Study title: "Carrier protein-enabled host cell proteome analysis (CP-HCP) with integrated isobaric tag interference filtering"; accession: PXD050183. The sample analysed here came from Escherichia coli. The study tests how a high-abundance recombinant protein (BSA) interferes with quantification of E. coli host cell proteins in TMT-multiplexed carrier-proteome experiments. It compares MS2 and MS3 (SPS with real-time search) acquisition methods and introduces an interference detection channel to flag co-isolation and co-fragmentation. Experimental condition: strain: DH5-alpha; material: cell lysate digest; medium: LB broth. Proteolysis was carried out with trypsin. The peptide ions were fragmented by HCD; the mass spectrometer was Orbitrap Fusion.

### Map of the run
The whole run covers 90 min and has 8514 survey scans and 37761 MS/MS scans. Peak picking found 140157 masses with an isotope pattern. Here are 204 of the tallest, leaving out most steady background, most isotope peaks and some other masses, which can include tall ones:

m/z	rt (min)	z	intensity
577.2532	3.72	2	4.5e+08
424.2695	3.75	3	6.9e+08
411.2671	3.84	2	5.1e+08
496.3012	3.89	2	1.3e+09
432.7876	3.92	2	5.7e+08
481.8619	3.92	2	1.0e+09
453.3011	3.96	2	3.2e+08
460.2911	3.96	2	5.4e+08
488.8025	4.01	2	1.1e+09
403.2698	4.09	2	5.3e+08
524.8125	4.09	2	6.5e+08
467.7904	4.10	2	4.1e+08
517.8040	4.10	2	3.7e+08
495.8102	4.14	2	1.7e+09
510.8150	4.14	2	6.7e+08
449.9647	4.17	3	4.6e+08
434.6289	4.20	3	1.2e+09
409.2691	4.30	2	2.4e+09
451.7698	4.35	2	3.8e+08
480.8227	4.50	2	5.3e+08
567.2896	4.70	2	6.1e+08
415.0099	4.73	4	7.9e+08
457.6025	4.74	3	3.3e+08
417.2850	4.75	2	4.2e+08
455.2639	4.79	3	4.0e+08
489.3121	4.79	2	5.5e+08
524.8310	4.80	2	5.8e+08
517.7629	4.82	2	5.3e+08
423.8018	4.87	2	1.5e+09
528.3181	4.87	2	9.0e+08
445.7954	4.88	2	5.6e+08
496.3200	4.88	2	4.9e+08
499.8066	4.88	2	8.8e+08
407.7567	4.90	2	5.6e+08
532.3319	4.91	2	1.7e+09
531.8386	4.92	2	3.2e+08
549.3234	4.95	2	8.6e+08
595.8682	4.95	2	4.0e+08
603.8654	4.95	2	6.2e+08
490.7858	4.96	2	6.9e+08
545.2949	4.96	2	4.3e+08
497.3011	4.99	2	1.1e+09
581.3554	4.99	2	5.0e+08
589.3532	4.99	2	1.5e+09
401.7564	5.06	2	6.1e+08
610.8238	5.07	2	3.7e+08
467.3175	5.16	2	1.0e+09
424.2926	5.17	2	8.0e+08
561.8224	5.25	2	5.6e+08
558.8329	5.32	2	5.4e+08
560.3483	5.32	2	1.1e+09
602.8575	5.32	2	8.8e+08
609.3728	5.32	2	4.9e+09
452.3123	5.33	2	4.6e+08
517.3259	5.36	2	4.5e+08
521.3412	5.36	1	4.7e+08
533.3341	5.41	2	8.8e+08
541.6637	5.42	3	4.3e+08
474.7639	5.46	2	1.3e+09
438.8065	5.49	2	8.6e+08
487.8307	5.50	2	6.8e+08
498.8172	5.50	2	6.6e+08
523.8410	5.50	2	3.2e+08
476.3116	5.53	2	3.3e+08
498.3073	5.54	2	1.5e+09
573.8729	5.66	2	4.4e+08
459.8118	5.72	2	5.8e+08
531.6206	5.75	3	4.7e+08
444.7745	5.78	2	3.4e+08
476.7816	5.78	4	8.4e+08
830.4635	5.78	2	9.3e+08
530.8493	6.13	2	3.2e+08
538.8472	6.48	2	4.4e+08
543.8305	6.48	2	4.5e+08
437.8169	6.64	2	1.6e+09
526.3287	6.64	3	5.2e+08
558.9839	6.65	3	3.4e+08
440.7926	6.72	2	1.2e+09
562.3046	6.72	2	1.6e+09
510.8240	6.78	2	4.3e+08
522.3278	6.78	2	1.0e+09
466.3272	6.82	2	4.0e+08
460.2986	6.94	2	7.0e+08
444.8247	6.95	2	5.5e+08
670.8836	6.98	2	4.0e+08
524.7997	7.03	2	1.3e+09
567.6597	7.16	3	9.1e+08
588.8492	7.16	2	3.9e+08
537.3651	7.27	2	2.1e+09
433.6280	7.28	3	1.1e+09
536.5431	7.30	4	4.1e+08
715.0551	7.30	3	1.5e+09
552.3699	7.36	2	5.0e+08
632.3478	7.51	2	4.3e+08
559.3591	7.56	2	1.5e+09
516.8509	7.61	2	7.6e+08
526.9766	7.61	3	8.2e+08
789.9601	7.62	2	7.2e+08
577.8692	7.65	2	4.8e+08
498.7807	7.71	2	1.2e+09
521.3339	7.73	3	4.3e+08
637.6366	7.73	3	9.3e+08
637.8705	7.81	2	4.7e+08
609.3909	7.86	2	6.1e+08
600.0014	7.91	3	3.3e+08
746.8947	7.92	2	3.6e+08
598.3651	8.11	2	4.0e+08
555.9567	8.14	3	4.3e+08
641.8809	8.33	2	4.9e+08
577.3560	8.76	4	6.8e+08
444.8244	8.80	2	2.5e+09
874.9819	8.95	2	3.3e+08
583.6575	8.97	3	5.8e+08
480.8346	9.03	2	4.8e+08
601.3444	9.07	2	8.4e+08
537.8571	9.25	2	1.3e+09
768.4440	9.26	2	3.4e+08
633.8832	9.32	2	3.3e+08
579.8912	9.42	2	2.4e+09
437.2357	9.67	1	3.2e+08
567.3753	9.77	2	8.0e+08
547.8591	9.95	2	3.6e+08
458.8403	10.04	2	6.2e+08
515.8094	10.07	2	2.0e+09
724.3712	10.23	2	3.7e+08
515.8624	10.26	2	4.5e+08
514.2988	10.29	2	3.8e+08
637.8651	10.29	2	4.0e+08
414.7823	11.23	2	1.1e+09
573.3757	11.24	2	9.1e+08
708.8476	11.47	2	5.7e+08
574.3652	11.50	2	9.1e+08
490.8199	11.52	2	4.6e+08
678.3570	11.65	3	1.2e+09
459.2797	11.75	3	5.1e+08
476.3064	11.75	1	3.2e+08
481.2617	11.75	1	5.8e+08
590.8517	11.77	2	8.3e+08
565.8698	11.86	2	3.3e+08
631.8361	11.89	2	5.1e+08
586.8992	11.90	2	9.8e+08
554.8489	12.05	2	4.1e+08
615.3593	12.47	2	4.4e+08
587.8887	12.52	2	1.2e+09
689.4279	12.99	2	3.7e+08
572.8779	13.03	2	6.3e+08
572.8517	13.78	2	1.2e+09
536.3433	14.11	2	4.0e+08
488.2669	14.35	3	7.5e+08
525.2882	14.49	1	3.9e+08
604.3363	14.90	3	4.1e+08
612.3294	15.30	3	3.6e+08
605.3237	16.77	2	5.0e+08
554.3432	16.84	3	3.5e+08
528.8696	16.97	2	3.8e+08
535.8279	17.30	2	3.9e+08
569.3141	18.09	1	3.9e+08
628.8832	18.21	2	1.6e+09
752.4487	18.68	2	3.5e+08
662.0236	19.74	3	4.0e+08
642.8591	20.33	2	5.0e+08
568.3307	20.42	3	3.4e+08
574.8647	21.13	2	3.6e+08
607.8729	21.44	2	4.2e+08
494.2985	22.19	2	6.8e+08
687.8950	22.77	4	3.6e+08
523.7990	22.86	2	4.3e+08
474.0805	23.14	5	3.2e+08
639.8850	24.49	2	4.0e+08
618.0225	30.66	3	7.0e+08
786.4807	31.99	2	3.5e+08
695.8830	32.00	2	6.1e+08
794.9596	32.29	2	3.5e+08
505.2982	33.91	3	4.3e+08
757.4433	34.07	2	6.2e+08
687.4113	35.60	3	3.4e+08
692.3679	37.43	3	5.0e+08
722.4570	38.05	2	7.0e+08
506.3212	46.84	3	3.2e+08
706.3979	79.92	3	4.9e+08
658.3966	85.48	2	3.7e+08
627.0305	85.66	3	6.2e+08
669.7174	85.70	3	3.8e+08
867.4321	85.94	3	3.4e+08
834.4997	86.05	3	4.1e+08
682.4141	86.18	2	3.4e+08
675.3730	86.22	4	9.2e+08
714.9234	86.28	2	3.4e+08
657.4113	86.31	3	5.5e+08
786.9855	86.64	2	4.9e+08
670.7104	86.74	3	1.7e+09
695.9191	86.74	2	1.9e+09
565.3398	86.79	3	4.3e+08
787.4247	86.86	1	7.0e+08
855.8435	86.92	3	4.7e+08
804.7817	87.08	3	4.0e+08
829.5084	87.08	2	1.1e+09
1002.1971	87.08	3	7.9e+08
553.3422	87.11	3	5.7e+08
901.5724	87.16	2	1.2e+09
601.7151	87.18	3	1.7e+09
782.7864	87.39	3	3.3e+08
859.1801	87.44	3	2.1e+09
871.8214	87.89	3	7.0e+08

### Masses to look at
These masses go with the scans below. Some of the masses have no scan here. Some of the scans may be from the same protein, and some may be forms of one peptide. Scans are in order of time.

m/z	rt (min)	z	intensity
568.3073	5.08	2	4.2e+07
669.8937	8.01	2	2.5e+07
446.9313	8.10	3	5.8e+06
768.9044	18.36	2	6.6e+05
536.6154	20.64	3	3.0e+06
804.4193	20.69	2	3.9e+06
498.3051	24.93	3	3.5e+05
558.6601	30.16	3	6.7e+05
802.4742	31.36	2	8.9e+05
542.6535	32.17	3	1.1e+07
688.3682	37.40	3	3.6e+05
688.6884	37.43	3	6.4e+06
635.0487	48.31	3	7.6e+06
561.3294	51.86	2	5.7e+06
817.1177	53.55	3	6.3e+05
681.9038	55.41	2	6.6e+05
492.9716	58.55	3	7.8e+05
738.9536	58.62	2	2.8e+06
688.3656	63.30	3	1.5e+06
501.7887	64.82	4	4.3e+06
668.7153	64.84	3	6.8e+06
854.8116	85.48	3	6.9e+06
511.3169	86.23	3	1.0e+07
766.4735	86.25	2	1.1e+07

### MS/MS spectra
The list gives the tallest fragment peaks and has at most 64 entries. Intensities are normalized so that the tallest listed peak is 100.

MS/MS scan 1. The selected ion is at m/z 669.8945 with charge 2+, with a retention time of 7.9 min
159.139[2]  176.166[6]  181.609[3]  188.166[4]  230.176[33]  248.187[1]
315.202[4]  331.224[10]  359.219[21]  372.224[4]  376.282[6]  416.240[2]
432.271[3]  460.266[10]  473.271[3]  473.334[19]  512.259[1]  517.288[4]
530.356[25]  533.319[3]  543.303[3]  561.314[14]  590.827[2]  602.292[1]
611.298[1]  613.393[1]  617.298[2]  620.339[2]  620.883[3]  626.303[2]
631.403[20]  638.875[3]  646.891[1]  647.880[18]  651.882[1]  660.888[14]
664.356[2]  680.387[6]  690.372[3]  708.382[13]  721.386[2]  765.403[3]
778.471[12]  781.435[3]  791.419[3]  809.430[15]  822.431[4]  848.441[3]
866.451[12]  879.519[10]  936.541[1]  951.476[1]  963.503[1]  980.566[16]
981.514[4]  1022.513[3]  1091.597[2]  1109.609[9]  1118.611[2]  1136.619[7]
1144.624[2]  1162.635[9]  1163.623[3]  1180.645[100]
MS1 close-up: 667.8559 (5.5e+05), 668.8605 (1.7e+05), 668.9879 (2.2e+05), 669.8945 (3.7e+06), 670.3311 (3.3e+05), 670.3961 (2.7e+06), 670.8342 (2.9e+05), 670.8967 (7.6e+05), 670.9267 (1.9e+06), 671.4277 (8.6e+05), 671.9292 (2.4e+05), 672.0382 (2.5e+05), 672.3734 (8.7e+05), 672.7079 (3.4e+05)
ID: [TMT6plex]-ETTFTGPK[TMT6plex] 0.99
From: Ribose import ATP-binding protein RbsA 1 (rbsA1, Q8XAW7) (or a close relative)
Fragment ions: y(3) 530.356, b(1) 359.219, y(4) 631.403, y(2) 473.334, y(7) 980.566, b(5) 809.430, prec-H2O(2+) 660.888, b(3) 561.314, b(4) 708.382, b(6) 866.451, y(5) 778.471, b(2) 460.266, a(1) 331.224, y(6) 879.519, a(4) 680.387, y(1) 376.282, a(2) 432.271, a(5) 781.435, a(3) 533.319, b(3)-H2O 543.303, b(5)-H2O 791.419, b(6)-H2O 848.441, b(4)-H2O 690.372, y(4)-H2O 613.393, b(7) 963.503

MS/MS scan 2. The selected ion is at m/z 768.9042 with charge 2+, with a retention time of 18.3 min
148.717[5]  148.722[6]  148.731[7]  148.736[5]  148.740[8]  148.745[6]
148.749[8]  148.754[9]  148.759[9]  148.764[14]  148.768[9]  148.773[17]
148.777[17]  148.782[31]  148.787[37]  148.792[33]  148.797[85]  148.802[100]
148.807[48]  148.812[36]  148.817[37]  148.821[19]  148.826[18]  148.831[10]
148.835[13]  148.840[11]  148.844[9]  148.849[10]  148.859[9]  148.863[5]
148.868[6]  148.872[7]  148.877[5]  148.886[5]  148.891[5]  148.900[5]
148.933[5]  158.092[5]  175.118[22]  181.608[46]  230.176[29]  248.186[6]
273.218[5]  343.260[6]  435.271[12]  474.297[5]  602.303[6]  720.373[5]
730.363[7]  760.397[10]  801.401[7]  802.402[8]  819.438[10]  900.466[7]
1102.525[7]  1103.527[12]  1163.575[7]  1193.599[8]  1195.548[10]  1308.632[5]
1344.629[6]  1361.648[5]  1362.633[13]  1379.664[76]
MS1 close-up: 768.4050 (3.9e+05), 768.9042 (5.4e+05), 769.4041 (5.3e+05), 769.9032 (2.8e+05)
ID: [TMT6plex]-DEQQAVSDFIR 0.70
From: Ribose import ATP-binding protein RbsA 1 (rbsA1, Q8XAW7) (or a close relative), if the peptide is right
Fragment ions: y(1) 175.118, y(3) 435.271, prec-NH3(2+) 760.397, b(6) 900.466, b(4) 730.363, b(8) 1102.525, b(5) 801.401, b(3) 602.303, y(1)-NH3 158.092

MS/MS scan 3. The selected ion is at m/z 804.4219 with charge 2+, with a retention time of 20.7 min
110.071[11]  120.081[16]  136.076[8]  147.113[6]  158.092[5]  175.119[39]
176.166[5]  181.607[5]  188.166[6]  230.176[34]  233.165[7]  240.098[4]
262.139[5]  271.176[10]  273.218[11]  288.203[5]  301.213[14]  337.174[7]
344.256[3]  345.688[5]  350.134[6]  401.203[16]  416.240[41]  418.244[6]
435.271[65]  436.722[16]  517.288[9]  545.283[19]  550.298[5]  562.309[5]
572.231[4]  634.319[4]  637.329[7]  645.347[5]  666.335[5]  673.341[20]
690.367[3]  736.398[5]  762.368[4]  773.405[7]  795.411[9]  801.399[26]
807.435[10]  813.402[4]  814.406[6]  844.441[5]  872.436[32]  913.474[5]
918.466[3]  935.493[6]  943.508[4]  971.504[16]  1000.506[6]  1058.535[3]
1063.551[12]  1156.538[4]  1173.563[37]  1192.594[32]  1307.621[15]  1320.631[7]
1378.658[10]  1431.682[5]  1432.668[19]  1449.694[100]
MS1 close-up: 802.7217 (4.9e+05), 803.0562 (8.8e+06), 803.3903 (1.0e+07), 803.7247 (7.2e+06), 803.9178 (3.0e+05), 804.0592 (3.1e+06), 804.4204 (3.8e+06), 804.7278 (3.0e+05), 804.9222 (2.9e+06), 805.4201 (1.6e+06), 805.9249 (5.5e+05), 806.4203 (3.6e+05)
ID: [TMT6plex]-ADEQQAVSDFIR 0.99
From: Ribose import ATP-binding protein RbsA 1 (rbsA1, Q8XAW7) (or a close relative)
Fragment ions: y(3) 435.271, y(1) 175.119, b(9) 1173.563, b(6) 872.436, y(10) 1192.594, b(5) 801.399, b(4) 673.341, b(7) 971.504, immonium F 120.081, y(11) 1307.621, y(9) 1063.551, y(7) 807.435, y(2)-NH3 271.176, prec-H2O(2+) 795.411, y(5) 637.329, b(10) 1320.631, y(8) 935.493, internal-SDF 350.134, y(3)-NH3 418.244, a(6) 844.441, y(1)-NH3 158.092, y(6) 736.398, y(2) 288.203, y(4) 550.298, a(7) 943.508, b(9)-NH3 1156.538, b(8) 1058.535, y(8)-NH3 918.466

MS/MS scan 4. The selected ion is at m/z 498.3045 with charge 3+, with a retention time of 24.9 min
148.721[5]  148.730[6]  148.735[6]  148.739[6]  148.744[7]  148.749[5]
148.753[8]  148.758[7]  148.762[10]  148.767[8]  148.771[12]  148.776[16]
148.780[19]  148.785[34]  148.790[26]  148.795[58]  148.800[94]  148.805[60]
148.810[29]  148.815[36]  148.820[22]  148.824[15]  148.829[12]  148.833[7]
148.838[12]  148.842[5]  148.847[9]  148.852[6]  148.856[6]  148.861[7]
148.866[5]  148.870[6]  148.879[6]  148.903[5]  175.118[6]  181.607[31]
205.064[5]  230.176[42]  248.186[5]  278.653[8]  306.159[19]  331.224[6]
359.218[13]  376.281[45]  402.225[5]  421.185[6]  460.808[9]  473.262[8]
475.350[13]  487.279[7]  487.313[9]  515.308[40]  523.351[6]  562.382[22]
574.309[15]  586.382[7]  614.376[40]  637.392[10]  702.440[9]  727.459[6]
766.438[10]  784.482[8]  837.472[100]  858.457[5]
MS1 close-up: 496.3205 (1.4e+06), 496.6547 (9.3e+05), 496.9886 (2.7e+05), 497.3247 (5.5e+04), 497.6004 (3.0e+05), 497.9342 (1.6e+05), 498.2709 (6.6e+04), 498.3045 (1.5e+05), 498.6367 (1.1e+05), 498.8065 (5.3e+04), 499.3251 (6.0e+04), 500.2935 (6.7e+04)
ID: [TMT6plex]-DGLVLGM[Oxidation]SVK[TMT6plex] 0.99
From: Ribose import ATP-binding protein RbsA 1 (rbsA1, Q8XAW7) (or a close relative)
Fragment ions: y(1) 376.281, b(3) 515.308, b(4) 614.376, y(3) 562.382, y(2) 475.350, y(5) 766.438, a(3) 487.313, y(5)-CH4SO 702.440, b(6) 784.482, a(4) 586.382, b(5) 727.459, b(2) 402.225

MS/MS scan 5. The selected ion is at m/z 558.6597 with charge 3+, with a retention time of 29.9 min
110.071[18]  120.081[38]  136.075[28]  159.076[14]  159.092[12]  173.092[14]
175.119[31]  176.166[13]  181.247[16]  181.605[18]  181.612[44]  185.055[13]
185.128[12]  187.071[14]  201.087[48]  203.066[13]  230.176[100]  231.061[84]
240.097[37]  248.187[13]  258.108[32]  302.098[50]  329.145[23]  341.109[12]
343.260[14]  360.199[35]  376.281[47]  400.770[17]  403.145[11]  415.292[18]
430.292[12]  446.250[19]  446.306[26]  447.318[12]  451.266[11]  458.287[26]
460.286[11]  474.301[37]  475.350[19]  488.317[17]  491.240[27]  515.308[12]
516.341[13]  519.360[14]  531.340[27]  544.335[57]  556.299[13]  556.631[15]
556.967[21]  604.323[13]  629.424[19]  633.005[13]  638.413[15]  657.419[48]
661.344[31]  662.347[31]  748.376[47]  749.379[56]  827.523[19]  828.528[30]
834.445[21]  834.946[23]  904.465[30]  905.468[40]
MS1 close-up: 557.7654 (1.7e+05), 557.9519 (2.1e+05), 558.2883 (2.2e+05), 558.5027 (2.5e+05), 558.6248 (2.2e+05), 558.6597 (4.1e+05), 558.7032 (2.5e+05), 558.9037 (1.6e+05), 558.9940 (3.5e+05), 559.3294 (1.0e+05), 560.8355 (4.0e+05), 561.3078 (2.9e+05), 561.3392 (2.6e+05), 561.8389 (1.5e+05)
ID: K[TMT6plex]GEILGVSGLMGAGR 0.99
From: Ribose import ATP-binding protein RbsA 1 (rbsA1, Q8XAW7) (or a close relative)
Fragment ions: b(3) 544.335, b(4) 657.419, y(8) 748.376, y(4) 360.199, y(7) 661.344, y(1) 175.119, y(10) 904.465, y(5) 491.240, b(6) 827.523, b(2) 415.292, y(6) 604.323, a(3) 516.341

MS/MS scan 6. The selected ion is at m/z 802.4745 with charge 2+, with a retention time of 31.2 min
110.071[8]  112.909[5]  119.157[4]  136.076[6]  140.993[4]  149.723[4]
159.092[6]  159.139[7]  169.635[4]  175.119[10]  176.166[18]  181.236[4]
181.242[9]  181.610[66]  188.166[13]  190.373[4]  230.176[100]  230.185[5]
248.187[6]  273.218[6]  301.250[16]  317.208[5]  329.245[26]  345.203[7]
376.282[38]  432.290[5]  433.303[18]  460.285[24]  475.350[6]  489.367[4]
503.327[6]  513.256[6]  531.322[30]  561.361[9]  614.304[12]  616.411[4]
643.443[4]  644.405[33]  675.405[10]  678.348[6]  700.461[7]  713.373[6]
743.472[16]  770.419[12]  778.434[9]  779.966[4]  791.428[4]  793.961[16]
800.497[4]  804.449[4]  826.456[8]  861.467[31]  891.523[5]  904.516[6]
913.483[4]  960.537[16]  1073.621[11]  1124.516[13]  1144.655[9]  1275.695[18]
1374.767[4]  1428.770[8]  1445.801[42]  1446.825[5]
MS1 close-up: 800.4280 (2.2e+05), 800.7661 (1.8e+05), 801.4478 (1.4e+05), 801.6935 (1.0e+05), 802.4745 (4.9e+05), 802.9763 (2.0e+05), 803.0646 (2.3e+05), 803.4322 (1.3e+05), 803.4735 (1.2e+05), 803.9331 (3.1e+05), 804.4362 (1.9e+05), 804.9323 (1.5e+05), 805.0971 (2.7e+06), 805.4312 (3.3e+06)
ID: [TMT6plex]-VMALVGENGAGK[TMT6plex] 0.99
From: Ribose import ATP-binding protein RbsA 1 (rbsA1, Q8XAW7) (or a close relative)
Fragment ions: y(1) 376.282, b(4) 644.405, y(7) 861.467, b(3) 531.322, b(1) 329.245, b(2) 460.285, y(2) 433.303, y(11) 1275.695, b(5) 743.472, a(1) 301.250, prec-NH3(2+) 793.961, y(8) 960.537, y(9) 1073.621, y(5) 675.405, y(4) 561.361, y(10) 1144.655, a(3) 503.327, a(2) 432.290, b(6) 800.497, y(6) 804.449, a(4) 616.411

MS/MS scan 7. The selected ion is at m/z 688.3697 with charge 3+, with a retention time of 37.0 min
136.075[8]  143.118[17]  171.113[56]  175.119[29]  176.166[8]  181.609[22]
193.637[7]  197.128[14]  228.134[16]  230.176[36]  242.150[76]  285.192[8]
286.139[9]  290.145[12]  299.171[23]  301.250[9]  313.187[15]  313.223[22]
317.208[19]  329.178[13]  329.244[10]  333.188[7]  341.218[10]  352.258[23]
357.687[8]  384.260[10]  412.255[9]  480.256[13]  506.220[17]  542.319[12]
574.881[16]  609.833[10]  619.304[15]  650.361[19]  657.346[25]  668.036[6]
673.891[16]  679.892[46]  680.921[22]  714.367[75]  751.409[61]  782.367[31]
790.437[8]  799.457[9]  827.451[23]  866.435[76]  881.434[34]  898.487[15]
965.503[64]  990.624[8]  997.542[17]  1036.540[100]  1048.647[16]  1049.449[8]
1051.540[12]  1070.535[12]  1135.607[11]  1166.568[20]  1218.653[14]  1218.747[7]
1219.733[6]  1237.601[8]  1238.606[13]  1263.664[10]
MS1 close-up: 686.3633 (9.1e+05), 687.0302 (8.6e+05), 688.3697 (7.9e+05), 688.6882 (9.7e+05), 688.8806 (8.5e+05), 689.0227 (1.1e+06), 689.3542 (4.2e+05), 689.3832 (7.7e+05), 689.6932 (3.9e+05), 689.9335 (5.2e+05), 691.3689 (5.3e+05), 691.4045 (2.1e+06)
ID: [TMT6plex]-SPQDGLANGIVYISEDR 0.90
From: Ribose import ATP-binding protein RbsA 1 (rbsA1, Q8XAW7) (or a close relative)
Fragment ions: internal-GLA 242.150, b(5) 714.367, y(7) 881.434, y(6) 782.367, y(1) 175.119, b(4) 657.346, b(6) 827.451, internal-LAN 299.171, y(4) 506.220, y(5) 619.304, b(7) 898.487, y(2) 290.145, y(9) 1051.540, internal-DGL 286.139, immonium Y 136.075

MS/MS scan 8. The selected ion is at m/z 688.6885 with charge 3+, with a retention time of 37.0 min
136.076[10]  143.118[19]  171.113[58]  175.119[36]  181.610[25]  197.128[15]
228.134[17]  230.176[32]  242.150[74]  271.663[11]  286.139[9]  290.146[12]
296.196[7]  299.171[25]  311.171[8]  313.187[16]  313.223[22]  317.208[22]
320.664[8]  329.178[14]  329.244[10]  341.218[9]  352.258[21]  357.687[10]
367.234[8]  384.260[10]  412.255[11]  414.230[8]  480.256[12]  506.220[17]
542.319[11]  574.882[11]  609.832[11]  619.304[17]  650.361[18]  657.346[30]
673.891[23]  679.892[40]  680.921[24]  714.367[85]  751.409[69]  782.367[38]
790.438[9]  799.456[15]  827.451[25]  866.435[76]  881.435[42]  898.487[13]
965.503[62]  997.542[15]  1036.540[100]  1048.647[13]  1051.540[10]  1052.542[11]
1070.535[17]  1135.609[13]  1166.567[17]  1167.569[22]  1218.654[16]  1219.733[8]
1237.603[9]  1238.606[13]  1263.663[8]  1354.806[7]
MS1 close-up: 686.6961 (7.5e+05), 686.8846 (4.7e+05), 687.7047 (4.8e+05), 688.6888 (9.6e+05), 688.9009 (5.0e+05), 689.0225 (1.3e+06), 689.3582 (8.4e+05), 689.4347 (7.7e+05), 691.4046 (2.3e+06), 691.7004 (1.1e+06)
Relative to scan 7, the neutral mass is about 0.96 Da heavier. Shared peaks include scan 7's b(7), y(1), y(2), y(4), y(5), y(6), y(7) and y(9).
ID: [TMT6plex]-SPQDGLAN[Deamidated]GIVYISEDR 0.99
From: Ribose import ATP-binding protein RbsA 1 (rbsA1, Q8XAW7) (or a close relative)
Fragment ions: b(5) 714.367, internal-GLA 242.150, y(7) 881.435, y(6) 782.367, y(1) 175.119, b(4) 657.346, b(6) 827.451, y(10) iso1 1167.569, y(10) 1166.567, y(4) 506.220, b(9) 1070.535, y(5) 619.304, y(11) iso1 1238.606, b(7) 898.487, y(2) 290.146, y(9) iso1 1052.542, y(9) 1051.540, immonium Y 136.076, y(11) 1237.603, internal-DGL 286.139

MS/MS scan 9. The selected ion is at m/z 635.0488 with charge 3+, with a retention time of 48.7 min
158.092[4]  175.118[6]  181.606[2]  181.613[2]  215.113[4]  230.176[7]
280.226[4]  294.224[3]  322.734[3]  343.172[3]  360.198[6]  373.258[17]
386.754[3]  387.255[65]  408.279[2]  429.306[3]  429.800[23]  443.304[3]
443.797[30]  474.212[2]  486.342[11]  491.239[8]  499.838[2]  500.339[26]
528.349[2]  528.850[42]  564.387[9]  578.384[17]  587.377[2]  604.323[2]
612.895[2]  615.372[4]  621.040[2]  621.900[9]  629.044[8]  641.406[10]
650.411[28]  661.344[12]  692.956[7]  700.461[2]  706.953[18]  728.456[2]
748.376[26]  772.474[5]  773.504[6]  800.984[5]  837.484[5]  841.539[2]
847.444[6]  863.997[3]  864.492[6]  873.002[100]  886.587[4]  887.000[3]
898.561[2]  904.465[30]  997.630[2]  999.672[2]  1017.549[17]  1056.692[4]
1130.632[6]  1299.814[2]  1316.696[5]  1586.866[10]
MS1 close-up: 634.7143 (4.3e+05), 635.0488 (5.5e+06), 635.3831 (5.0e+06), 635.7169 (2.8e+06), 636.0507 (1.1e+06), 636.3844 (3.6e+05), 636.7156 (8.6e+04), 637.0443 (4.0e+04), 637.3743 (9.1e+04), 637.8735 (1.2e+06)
Against scan 5, this peptide measures about 229.17 Da heavier. Recurring here: scan 5's y(1), y(4), y(5), y(6), y(7), y(8) and y(10). Moved by the same mass: scan 5's b(3) to 773.504, b(4) to 886.587, b(6) to 1056.692.
ID: [TMT6plex]-K[TMT6plex]GEILGVSGLMGAGR 0.99
From: Ribose import ATP-binding protein RbsA 1 (rbsA1, Q8XAW7) (or a close relative)
Fragment ions: b(3)(2+) 387.255, b(6)(2+) 528.850, y(10) 904.465, b(4)(2+) 443.797, b(9)(2+) 650.411, b(5)(2+) 500.339, y(8) 748.376, b(10)(2+) 706.953, b(7)(2+) 578.384, y(11) 1017.549, y(7) 661.344, b(9)-H2O(2+) 641.406, b(8)(2+) 621.900, prec-H2O(3+) 629.044, y(5) 491.239, y(1) 175.118, y(9) 847.444, b(3) 773.504, y(12) 1130.632, y(4) 360.198, b(12)(2+) 800.984, b(11)(2+) 772.474, y(14) 1316.696, y(2)-NH3 215.113, b(6) 1056.692, b(4) 886.587, y(1)-NH3 158.092, b(2)(2+) 322.734, y(4)-NH3 343.172, b(1)(2+) 294.224, y(6) 604.323, b(9) 1299.814, b(8)-H2O(2+) 612.895, y(5)-NH3 474.212, b(5) 999.672

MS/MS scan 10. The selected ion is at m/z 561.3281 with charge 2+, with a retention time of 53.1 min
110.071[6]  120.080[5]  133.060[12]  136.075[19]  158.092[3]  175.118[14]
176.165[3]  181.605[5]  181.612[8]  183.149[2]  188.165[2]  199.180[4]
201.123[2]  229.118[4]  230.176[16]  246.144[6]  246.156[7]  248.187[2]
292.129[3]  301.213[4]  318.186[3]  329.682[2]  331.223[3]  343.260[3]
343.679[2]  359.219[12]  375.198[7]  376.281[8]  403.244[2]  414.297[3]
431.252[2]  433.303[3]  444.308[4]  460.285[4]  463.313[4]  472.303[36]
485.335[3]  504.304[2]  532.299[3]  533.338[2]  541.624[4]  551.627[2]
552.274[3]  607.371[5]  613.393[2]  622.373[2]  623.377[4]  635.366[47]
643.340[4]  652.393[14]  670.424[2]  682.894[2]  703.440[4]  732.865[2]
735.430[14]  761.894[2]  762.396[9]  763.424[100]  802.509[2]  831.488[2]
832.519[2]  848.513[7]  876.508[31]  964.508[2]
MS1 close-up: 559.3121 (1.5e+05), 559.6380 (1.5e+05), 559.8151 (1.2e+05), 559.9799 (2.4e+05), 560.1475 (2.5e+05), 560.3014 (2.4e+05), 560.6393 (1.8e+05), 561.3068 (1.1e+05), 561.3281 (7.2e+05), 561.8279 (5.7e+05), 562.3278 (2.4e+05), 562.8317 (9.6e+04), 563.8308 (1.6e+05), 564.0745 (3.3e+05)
ID: [TMT6plex]-EIYQLIN 0.95
From: Ribose import ATP-binding protein RbsA 1 (rbsA1, Q8XAW7) (or a close relative)
Fragment ions: b(4) 763.424, b(3) 635.366, b(2) 472.303, b(5) 876.508, immonium Y 136.075, a(4) 735.430, y(1) 133.060, b(1) 359.219, a(5) 848.513, y(2) 246.144, a(3) 607.371, y(2)-NH3 229.118, a(2) 444.308, a(1) 331.223, internal-YQ 292.129

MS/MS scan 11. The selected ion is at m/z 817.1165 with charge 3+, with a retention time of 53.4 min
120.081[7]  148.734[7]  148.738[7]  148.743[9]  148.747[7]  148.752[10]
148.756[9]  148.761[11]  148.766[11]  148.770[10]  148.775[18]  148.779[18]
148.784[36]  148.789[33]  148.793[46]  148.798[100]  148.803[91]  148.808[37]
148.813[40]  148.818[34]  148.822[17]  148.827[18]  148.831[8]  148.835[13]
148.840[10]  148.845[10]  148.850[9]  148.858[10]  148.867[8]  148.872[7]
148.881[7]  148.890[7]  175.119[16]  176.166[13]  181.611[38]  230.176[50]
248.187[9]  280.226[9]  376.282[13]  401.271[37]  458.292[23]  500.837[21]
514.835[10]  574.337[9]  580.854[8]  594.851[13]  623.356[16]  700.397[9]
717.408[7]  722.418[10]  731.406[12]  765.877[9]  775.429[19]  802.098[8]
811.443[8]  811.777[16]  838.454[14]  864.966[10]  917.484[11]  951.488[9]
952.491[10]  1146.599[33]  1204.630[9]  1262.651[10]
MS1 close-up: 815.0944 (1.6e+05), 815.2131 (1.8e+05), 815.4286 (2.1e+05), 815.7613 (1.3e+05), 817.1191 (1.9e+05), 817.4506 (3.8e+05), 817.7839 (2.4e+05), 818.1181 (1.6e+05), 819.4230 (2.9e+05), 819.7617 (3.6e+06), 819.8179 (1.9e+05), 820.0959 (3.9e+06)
ID: [TMT6plex]-K[TMT6plex]VDNLC[Carbamidomethyl]GPGVNDVSFTLR 0.90
From: Ribose import ATP-binding protein RbsA 1 (rbsA1, Q8XAW7) (or a close relative)
Fragment ions: b(3)(2+) 401.271, b(4)(2+) 458.292, y(5) 623.356, prec-NH3(3+) iso1 811.777, y(1) 175.119, b(6)(2+) 594.851, y(8) iso1 952.491, b(5)(2+) 514.835, y(6) 722.418, y(8) 951.488, y(11) 1204.630, b(9)(2+) 700.397, prec-NH3(3+) 811.443, immonium F 120.081

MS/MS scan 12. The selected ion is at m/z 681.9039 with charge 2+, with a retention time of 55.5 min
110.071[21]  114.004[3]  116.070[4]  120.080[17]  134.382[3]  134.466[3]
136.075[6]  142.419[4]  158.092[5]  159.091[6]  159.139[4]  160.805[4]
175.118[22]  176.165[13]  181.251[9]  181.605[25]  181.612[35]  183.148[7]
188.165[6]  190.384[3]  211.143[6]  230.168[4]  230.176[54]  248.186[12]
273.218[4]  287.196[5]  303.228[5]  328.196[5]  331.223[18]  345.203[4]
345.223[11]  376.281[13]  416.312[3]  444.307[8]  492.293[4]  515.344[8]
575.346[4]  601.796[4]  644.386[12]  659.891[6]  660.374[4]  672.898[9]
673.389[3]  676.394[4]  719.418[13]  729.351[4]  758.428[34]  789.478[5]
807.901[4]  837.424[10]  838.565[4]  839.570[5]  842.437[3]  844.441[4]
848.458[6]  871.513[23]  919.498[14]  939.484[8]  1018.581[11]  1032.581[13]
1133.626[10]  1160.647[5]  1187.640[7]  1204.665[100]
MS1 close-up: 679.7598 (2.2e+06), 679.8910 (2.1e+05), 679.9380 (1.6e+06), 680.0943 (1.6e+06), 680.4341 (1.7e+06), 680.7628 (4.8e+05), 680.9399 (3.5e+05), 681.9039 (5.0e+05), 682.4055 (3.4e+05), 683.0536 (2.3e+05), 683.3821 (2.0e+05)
ID: [TMT6plex]-TIAENIFLGR 0.99
From: Ribose import ATP-binding protein RbsA 1 (rbsA1, Q8XAW7) (or a close relative)
Fragment ions: b(5) 758.428, b(6) 871.513, y(1) 175.118, b(1) 331.223, immonium F 120.080, y(8) 919.498, y(6) 719.418, y(9) 1032.581, b(4) 644.386, b(7) 1018.581, y(3) 345.223, prec-H2O(2+) 672.898, b(3) 515.344, b(2) 444.307, y(7) 848.458, y(1)-NH3 158.092, y(3)-NH3 328.196, a(1) 303.228, y(4) 492.293, prec-NH3(2+) 673.389, a(2) 416.312

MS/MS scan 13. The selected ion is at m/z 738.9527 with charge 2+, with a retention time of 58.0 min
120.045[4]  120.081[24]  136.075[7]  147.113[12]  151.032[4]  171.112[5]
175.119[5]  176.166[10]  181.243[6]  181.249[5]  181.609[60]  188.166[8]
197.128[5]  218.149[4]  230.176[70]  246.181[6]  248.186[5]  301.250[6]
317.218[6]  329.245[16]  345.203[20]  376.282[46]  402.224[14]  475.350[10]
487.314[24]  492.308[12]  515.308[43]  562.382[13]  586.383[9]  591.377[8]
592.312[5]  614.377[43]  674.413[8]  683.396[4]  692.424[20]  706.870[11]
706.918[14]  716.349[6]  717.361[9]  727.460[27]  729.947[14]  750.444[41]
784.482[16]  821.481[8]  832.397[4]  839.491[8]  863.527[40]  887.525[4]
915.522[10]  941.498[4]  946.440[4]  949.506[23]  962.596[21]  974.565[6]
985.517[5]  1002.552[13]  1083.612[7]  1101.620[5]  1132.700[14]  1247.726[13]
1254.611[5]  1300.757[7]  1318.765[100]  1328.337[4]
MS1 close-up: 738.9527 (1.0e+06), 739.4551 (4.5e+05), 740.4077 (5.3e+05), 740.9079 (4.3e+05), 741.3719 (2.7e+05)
Compared with scan 4, the neutral mass is about 16.00 Da lighter. Shared peaks include scan 4's b(2), b(3), b(4), b(5), b(6), y(1), y(2) and y(3). Shifted by that mass: that scan's y(5) to 750.444.
ID: [TMT6plex]-DGLVLGMSVK[TMT6plex] 0.99
From: Ribose import ATP-binding protein RbsA 1 (rbsA1, Q8XAW7) (or a close relative)
Fragment ions: y(1) 376.282, b(4) 614.377, b(3) 515.308, y(5) 750.444, y(6) 863.527, b(5) 727.460, a(3) 487.314, y(7) 962.596, b(1) 345.203, b(6) 784.482, prec-H2O(2+) 729.947, b(2) 402.224, y(9) 1132.700, b(8) 1002.552, y(3) 562.382, b(7) 915.522, y(2) 475.350, a(4) 586.383, b(9)-H2O 1083.612, a(8) 974.565, internal-GL 171.112, b(9) 1101.620, a(7) 887.525

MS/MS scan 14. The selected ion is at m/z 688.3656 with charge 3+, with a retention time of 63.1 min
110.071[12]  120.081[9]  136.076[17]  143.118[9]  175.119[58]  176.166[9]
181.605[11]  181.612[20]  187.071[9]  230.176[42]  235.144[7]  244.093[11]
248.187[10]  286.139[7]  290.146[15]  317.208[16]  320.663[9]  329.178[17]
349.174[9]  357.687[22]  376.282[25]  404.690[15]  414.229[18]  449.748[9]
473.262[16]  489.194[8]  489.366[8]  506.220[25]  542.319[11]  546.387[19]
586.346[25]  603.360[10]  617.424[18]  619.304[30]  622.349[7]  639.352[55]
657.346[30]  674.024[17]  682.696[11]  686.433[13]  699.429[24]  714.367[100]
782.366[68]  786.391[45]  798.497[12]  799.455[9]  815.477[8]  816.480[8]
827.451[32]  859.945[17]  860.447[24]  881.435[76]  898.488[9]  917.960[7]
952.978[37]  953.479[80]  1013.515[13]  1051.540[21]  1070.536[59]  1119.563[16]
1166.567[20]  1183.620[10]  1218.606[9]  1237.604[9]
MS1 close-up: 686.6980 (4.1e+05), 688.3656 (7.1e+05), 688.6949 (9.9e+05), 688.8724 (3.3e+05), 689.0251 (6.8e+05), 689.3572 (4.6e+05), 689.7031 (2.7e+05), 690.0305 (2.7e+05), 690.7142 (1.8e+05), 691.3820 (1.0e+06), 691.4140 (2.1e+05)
Same precursor as scan 7, but 26 min later. The peaks in common include scan 7's b(7), y(1), y(2), y(4), y(5), y(6), y(7) and y(9).
ID: [TMT6plex]-SPQDGLANGIVYISEDR 0.99
From: Ribose import ATP-binding protein RbsA 1 (rbsA1, Q8XAW7) (or a close relative)
Fragment ions: b(5) 714.367, y(7) 881.435, y(6) 782.366, y(1) 175.119, b(6) 827.451, b(4) 657.346, y(5) 619.304, y(4) 506.220, y(9) 1051.540, immonium Y 136.076, y(2) 290.146, b(3) 542.319, a(6) 799.455, y(11)-H2O 1218.606, b(7) 898.488, y(4)-NH3 489.194, internal-DGL 286.139

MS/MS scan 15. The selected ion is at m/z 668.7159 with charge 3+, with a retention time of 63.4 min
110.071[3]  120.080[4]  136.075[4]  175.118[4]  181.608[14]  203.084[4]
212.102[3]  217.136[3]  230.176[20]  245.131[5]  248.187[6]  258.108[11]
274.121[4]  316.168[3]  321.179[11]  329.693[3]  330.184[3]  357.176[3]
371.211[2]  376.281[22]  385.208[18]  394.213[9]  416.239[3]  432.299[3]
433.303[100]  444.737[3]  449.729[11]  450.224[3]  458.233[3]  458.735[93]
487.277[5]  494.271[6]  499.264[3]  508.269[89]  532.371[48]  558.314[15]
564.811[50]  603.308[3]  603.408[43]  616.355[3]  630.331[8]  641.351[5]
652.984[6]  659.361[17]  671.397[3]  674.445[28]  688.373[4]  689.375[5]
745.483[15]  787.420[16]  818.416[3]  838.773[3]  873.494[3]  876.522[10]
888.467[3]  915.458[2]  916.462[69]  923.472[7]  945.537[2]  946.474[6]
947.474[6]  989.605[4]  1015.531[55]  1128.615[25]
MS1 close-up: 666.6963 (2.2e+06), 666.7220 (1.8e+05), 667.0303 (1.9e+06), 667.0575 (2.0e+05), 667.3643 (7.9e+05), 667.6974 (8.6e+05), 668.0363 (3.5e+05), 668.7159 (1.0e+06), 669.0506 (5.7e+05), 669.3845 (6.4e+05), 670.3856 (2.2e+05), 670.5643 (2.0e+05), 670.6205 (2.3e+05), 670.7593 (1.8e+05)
ID: [TMT6plex]-EQATQEVLMAAAVGK[TMT6plex] 0.99
From: Ribose import ATP-binding protein RbsA 1 (rbsA1, Q8XAW7) (or a close relative)
Fragment ions: y(2) 433.303, b(6) 916.462, b(7) 1015.531, y(3) 532.371, y(4) 603.408, y(5) 674.445, b(8) 1128.615, y(1) 376.281, b(4) 659.361, b(5) 787.420, b(3) 558.314, y(6) 745.483, internal-QE 258.108, y(7) 876.522, b(2) 487.277, b(4)-H2O 641.351, internal-MA 203.084, y(8) 989.605, internal-LMA 316.168, a(6) 888.467

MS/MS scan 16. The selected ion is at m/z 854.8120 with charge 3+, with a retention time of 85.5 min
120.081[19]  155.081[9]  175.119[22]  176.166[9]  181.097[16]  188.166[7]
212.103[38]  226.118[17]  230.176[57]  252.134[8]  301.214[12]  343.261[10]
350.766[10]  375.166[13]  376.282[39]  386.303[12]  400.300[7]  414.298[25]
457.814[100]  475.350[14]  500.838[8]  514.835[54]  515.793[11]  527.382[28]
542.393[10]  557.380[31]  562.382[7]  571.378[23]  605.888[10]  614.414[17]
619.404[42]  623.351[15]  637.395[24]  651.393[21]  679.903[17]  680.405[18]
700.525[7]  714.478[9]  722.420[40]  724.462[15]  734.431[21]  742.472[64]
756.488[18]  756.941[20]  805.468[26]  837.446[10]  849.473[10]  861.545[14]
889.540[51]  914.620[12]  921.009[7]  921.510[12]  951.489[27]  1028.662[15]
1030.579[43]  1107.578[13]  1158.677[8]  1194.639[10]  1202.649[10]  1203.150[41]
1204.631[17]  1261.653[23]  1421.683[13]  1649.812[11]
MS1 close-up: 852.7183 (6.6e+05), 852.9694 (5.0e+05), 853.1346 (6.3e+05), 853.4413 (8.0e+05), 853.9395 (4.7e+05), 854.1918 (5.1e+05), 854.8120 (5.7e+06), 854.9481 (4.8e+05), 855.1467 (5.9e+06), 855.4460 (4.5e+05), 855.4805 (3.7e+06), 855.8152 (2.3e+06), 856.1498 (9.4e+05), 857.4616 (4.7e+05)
Against scan 11, this peptide measures about 113.09 Da heavier. Shared peaks include that scan's y(1), y(5), y(6), y(8) and y(11). Shifted by that mass, divided by the ion's charge: scan 11's b(3)(2+) to 457.814 (b(4)(2+) here), b(4)(2+) to 514.835 (b(5)(2+) here), b(5)(2+) to 571.378 (b(6)(2+) here), b(6)(2+) to 651.393 (b(7)(2+) here), b(9)(2+) to 756.941 (b(10)(2+) here).
ID: [TMT6plex]-LK[TMT6plex]VDNLC[Carbamidomethyl]GPGVNDVSFTLR 0.99
From: Ribose import ATP-binding protein RbsA 1 (rbsA1, Q8XAW7) (or a close relative)
Fragment ions: b(4)(2+) 457.814, b(5)(2+) 514.835, y(6) 722.420, internal-GPG 212.103, y(8) 951.489, y(12) 1261.653, b(6)(2+) 571.378, y(1) 175.119, b(7)(2+) 651.393, b(10)(2+) 756.941, immonium F 120.081, b(8)(2+) iso1 680.405, b(8)(2+) 679.903, y(11) 1204.631, y(5) 623.351, b(5) 1028.662, y(13) 1421.683, y(10) 1107.578, b(4) 914.620, b(13)(2+) iso1 921.510, b(18)(2+) 1194.639, b(1) 343.261, b(2)(2+) 350.766, y(7) 837.446, b(13)(2+) 921.009, b(3)(2+) 400.300, b(2) 700.525

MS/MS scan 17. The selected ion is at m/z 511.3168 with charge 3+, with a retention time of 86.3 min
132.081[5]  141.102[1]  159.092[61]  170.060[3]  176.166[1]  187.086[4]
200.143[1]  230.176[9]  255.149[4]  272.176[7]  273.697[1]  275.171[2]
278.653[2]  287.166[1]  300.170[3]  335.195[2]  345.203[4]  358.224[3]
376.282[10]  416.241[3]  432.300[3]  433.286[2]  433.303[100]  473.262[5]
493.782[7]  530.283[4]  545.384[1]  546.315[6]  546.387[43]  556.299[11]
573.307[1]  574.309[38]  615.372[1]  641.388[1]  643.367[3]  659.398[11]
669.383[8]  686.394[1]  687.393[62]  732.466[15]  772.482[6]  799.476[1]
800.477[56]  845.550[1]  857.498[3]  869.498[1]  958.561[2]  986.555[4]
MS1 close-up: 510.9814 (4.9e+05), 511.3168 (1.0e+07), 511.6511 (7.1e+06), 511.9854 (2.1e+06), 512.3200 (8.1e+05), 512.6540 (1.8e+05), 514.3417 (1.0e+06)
ID: [TMT6plex]-DAGTLLWLGK[TMT6plex] 0.99
From: Ribose import ATP-binding protein RbsA 1 (rbsA1, Q8XAW7) (or a close relative)
Fragment ions: y(2) 433.303, b(5) 687.393, immonium W 159.092, b(6) 800.477, y(3) 546.387, b(4) 574.309, y(4) 732.466, b(4)-H2O 556.299, a(5) 659.398, y(1) 376.282, b(5)-H2O 669.383, a(4) 546.315, a(6) 772.482, b(3) 473.262, b(7) 986.555, b(1) 345.203, y(4)-NH3(2+) 358.224, b(2) 416.241, a(7) 958.561, y(5) 845.550, y(3)(2+) 273.697

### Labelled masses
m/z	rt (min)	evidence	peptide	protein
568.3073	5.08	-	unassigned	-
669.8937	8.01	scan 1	[TMT6plex]-ETTFTGPK[TMT6plex]	rbsA1 (or a close relative)
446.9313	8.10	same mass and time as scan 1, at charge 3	[TMT6plex]-ETTFTGPK[TMT6plex]	rbsA1 (or a close relative)
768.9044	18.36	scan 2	[TMT6plex]-DEQQAVSDFIR (uncertain)	rbsA1 (or a close relative), if the peptide is right
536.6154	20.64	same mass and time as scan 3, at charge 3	[TMT6plex]-ADEQQAVSDFIR	rbsA1 (or a close relative)
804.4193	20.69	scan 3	[TMT6plex]-ADEQQAVSDFIR	rbsA1 (or a close relative)
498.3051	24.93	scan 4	[TMT6plex]-DGLVLGM[Oxidation]SVK[TMT6plex]	rbsA1 (or a close relative)
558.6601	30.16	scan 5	K[TMT6plex]GEILGVSGLMGAGR	rbsA1 (or a close relative)
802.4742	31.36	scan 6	[TMT6plex]-VMALVGENGAGK[TMT6plex]	rbsA1 (or a close relative)
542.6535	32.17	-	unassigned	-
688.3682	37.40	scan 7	[TMT6plex]-SPQDGLANGIVYISEDR	rbsA1 (or a close relative)
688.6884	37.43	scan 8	[TMT6plex]-SPQDGLAN[Deamidated]GIVYISEDR	rbsA1 (or a close relative)
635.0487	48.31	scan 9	[TMT6plex]-K[TMT6plex]GEILGVSGLMGAGR	rbsA1 (or a close relative)
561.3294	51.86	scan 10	[TMT6plex]-EIYQLIN	rbsA1 (or a close relative)
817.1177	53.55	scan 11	[TMT6plex]-K[TMT6plex]VDNLC[Carbamidomethyl]GPGVNDVSFTLR	rbsA1 (or a close relative)
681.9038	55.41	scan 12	[TMT6plex]-TIAENIFLGR	rbsA1 (or a close relative)
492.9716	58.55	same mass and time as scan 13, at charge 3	[TMT6plex]-DGLVLGMSVK[TMT6plex]	rbsA1 (or a close relative)
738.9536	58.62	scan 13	[TMT6plex]-DGLVLGMSVK[TMT6plex]	rbsA1 (or a close relative)
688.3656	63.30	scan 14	[TMT6plex]-SPQDGLANGIVYISEDR	rbsA1 (or a close relative)
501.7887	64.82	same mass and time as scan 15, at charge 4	[TMT6plex]-EQATQEVLMAAAVGK[TMT6plex]	rbsA1 (or a close relative)
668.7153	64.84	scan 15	[TMT6plex]-EQATQEVLMAAAVGK[TMT6plex]	rbsA1 (or a close relative)
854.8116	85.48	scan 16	[TMT6plex]-LK[TMT6plex]VDNLC[Carbamidomethyl]GPGVNDVSFTLR	rbsA1 (or a close relative)
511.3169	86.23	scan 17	[TMT6plex]-DAGTLLWLGK[TMT6plex]	rbsA1 (or a close relative)
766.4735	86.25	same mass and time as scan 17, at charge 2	[TMT6plex]-DAGTLLWLGK[TMT6plex]	rbsA1 (or a close relative)

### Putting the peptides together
- Scans 1, 3, 4, 5, 6, 7, 8, 9, 10, 11, 12, 13, 14, 15, 16 and 17: 12 peptides of Ribose import ATP-binding protein RbsA 1 (rbsA1, Q8XAW7). These scans cover residues 32-43, 57-74, 95-104, 258-291, 320-336, 339-348, 369-380, 433-439 and 480-494 of its 501 residues. Each could also come from a close relative. Scan 2 may belong here too.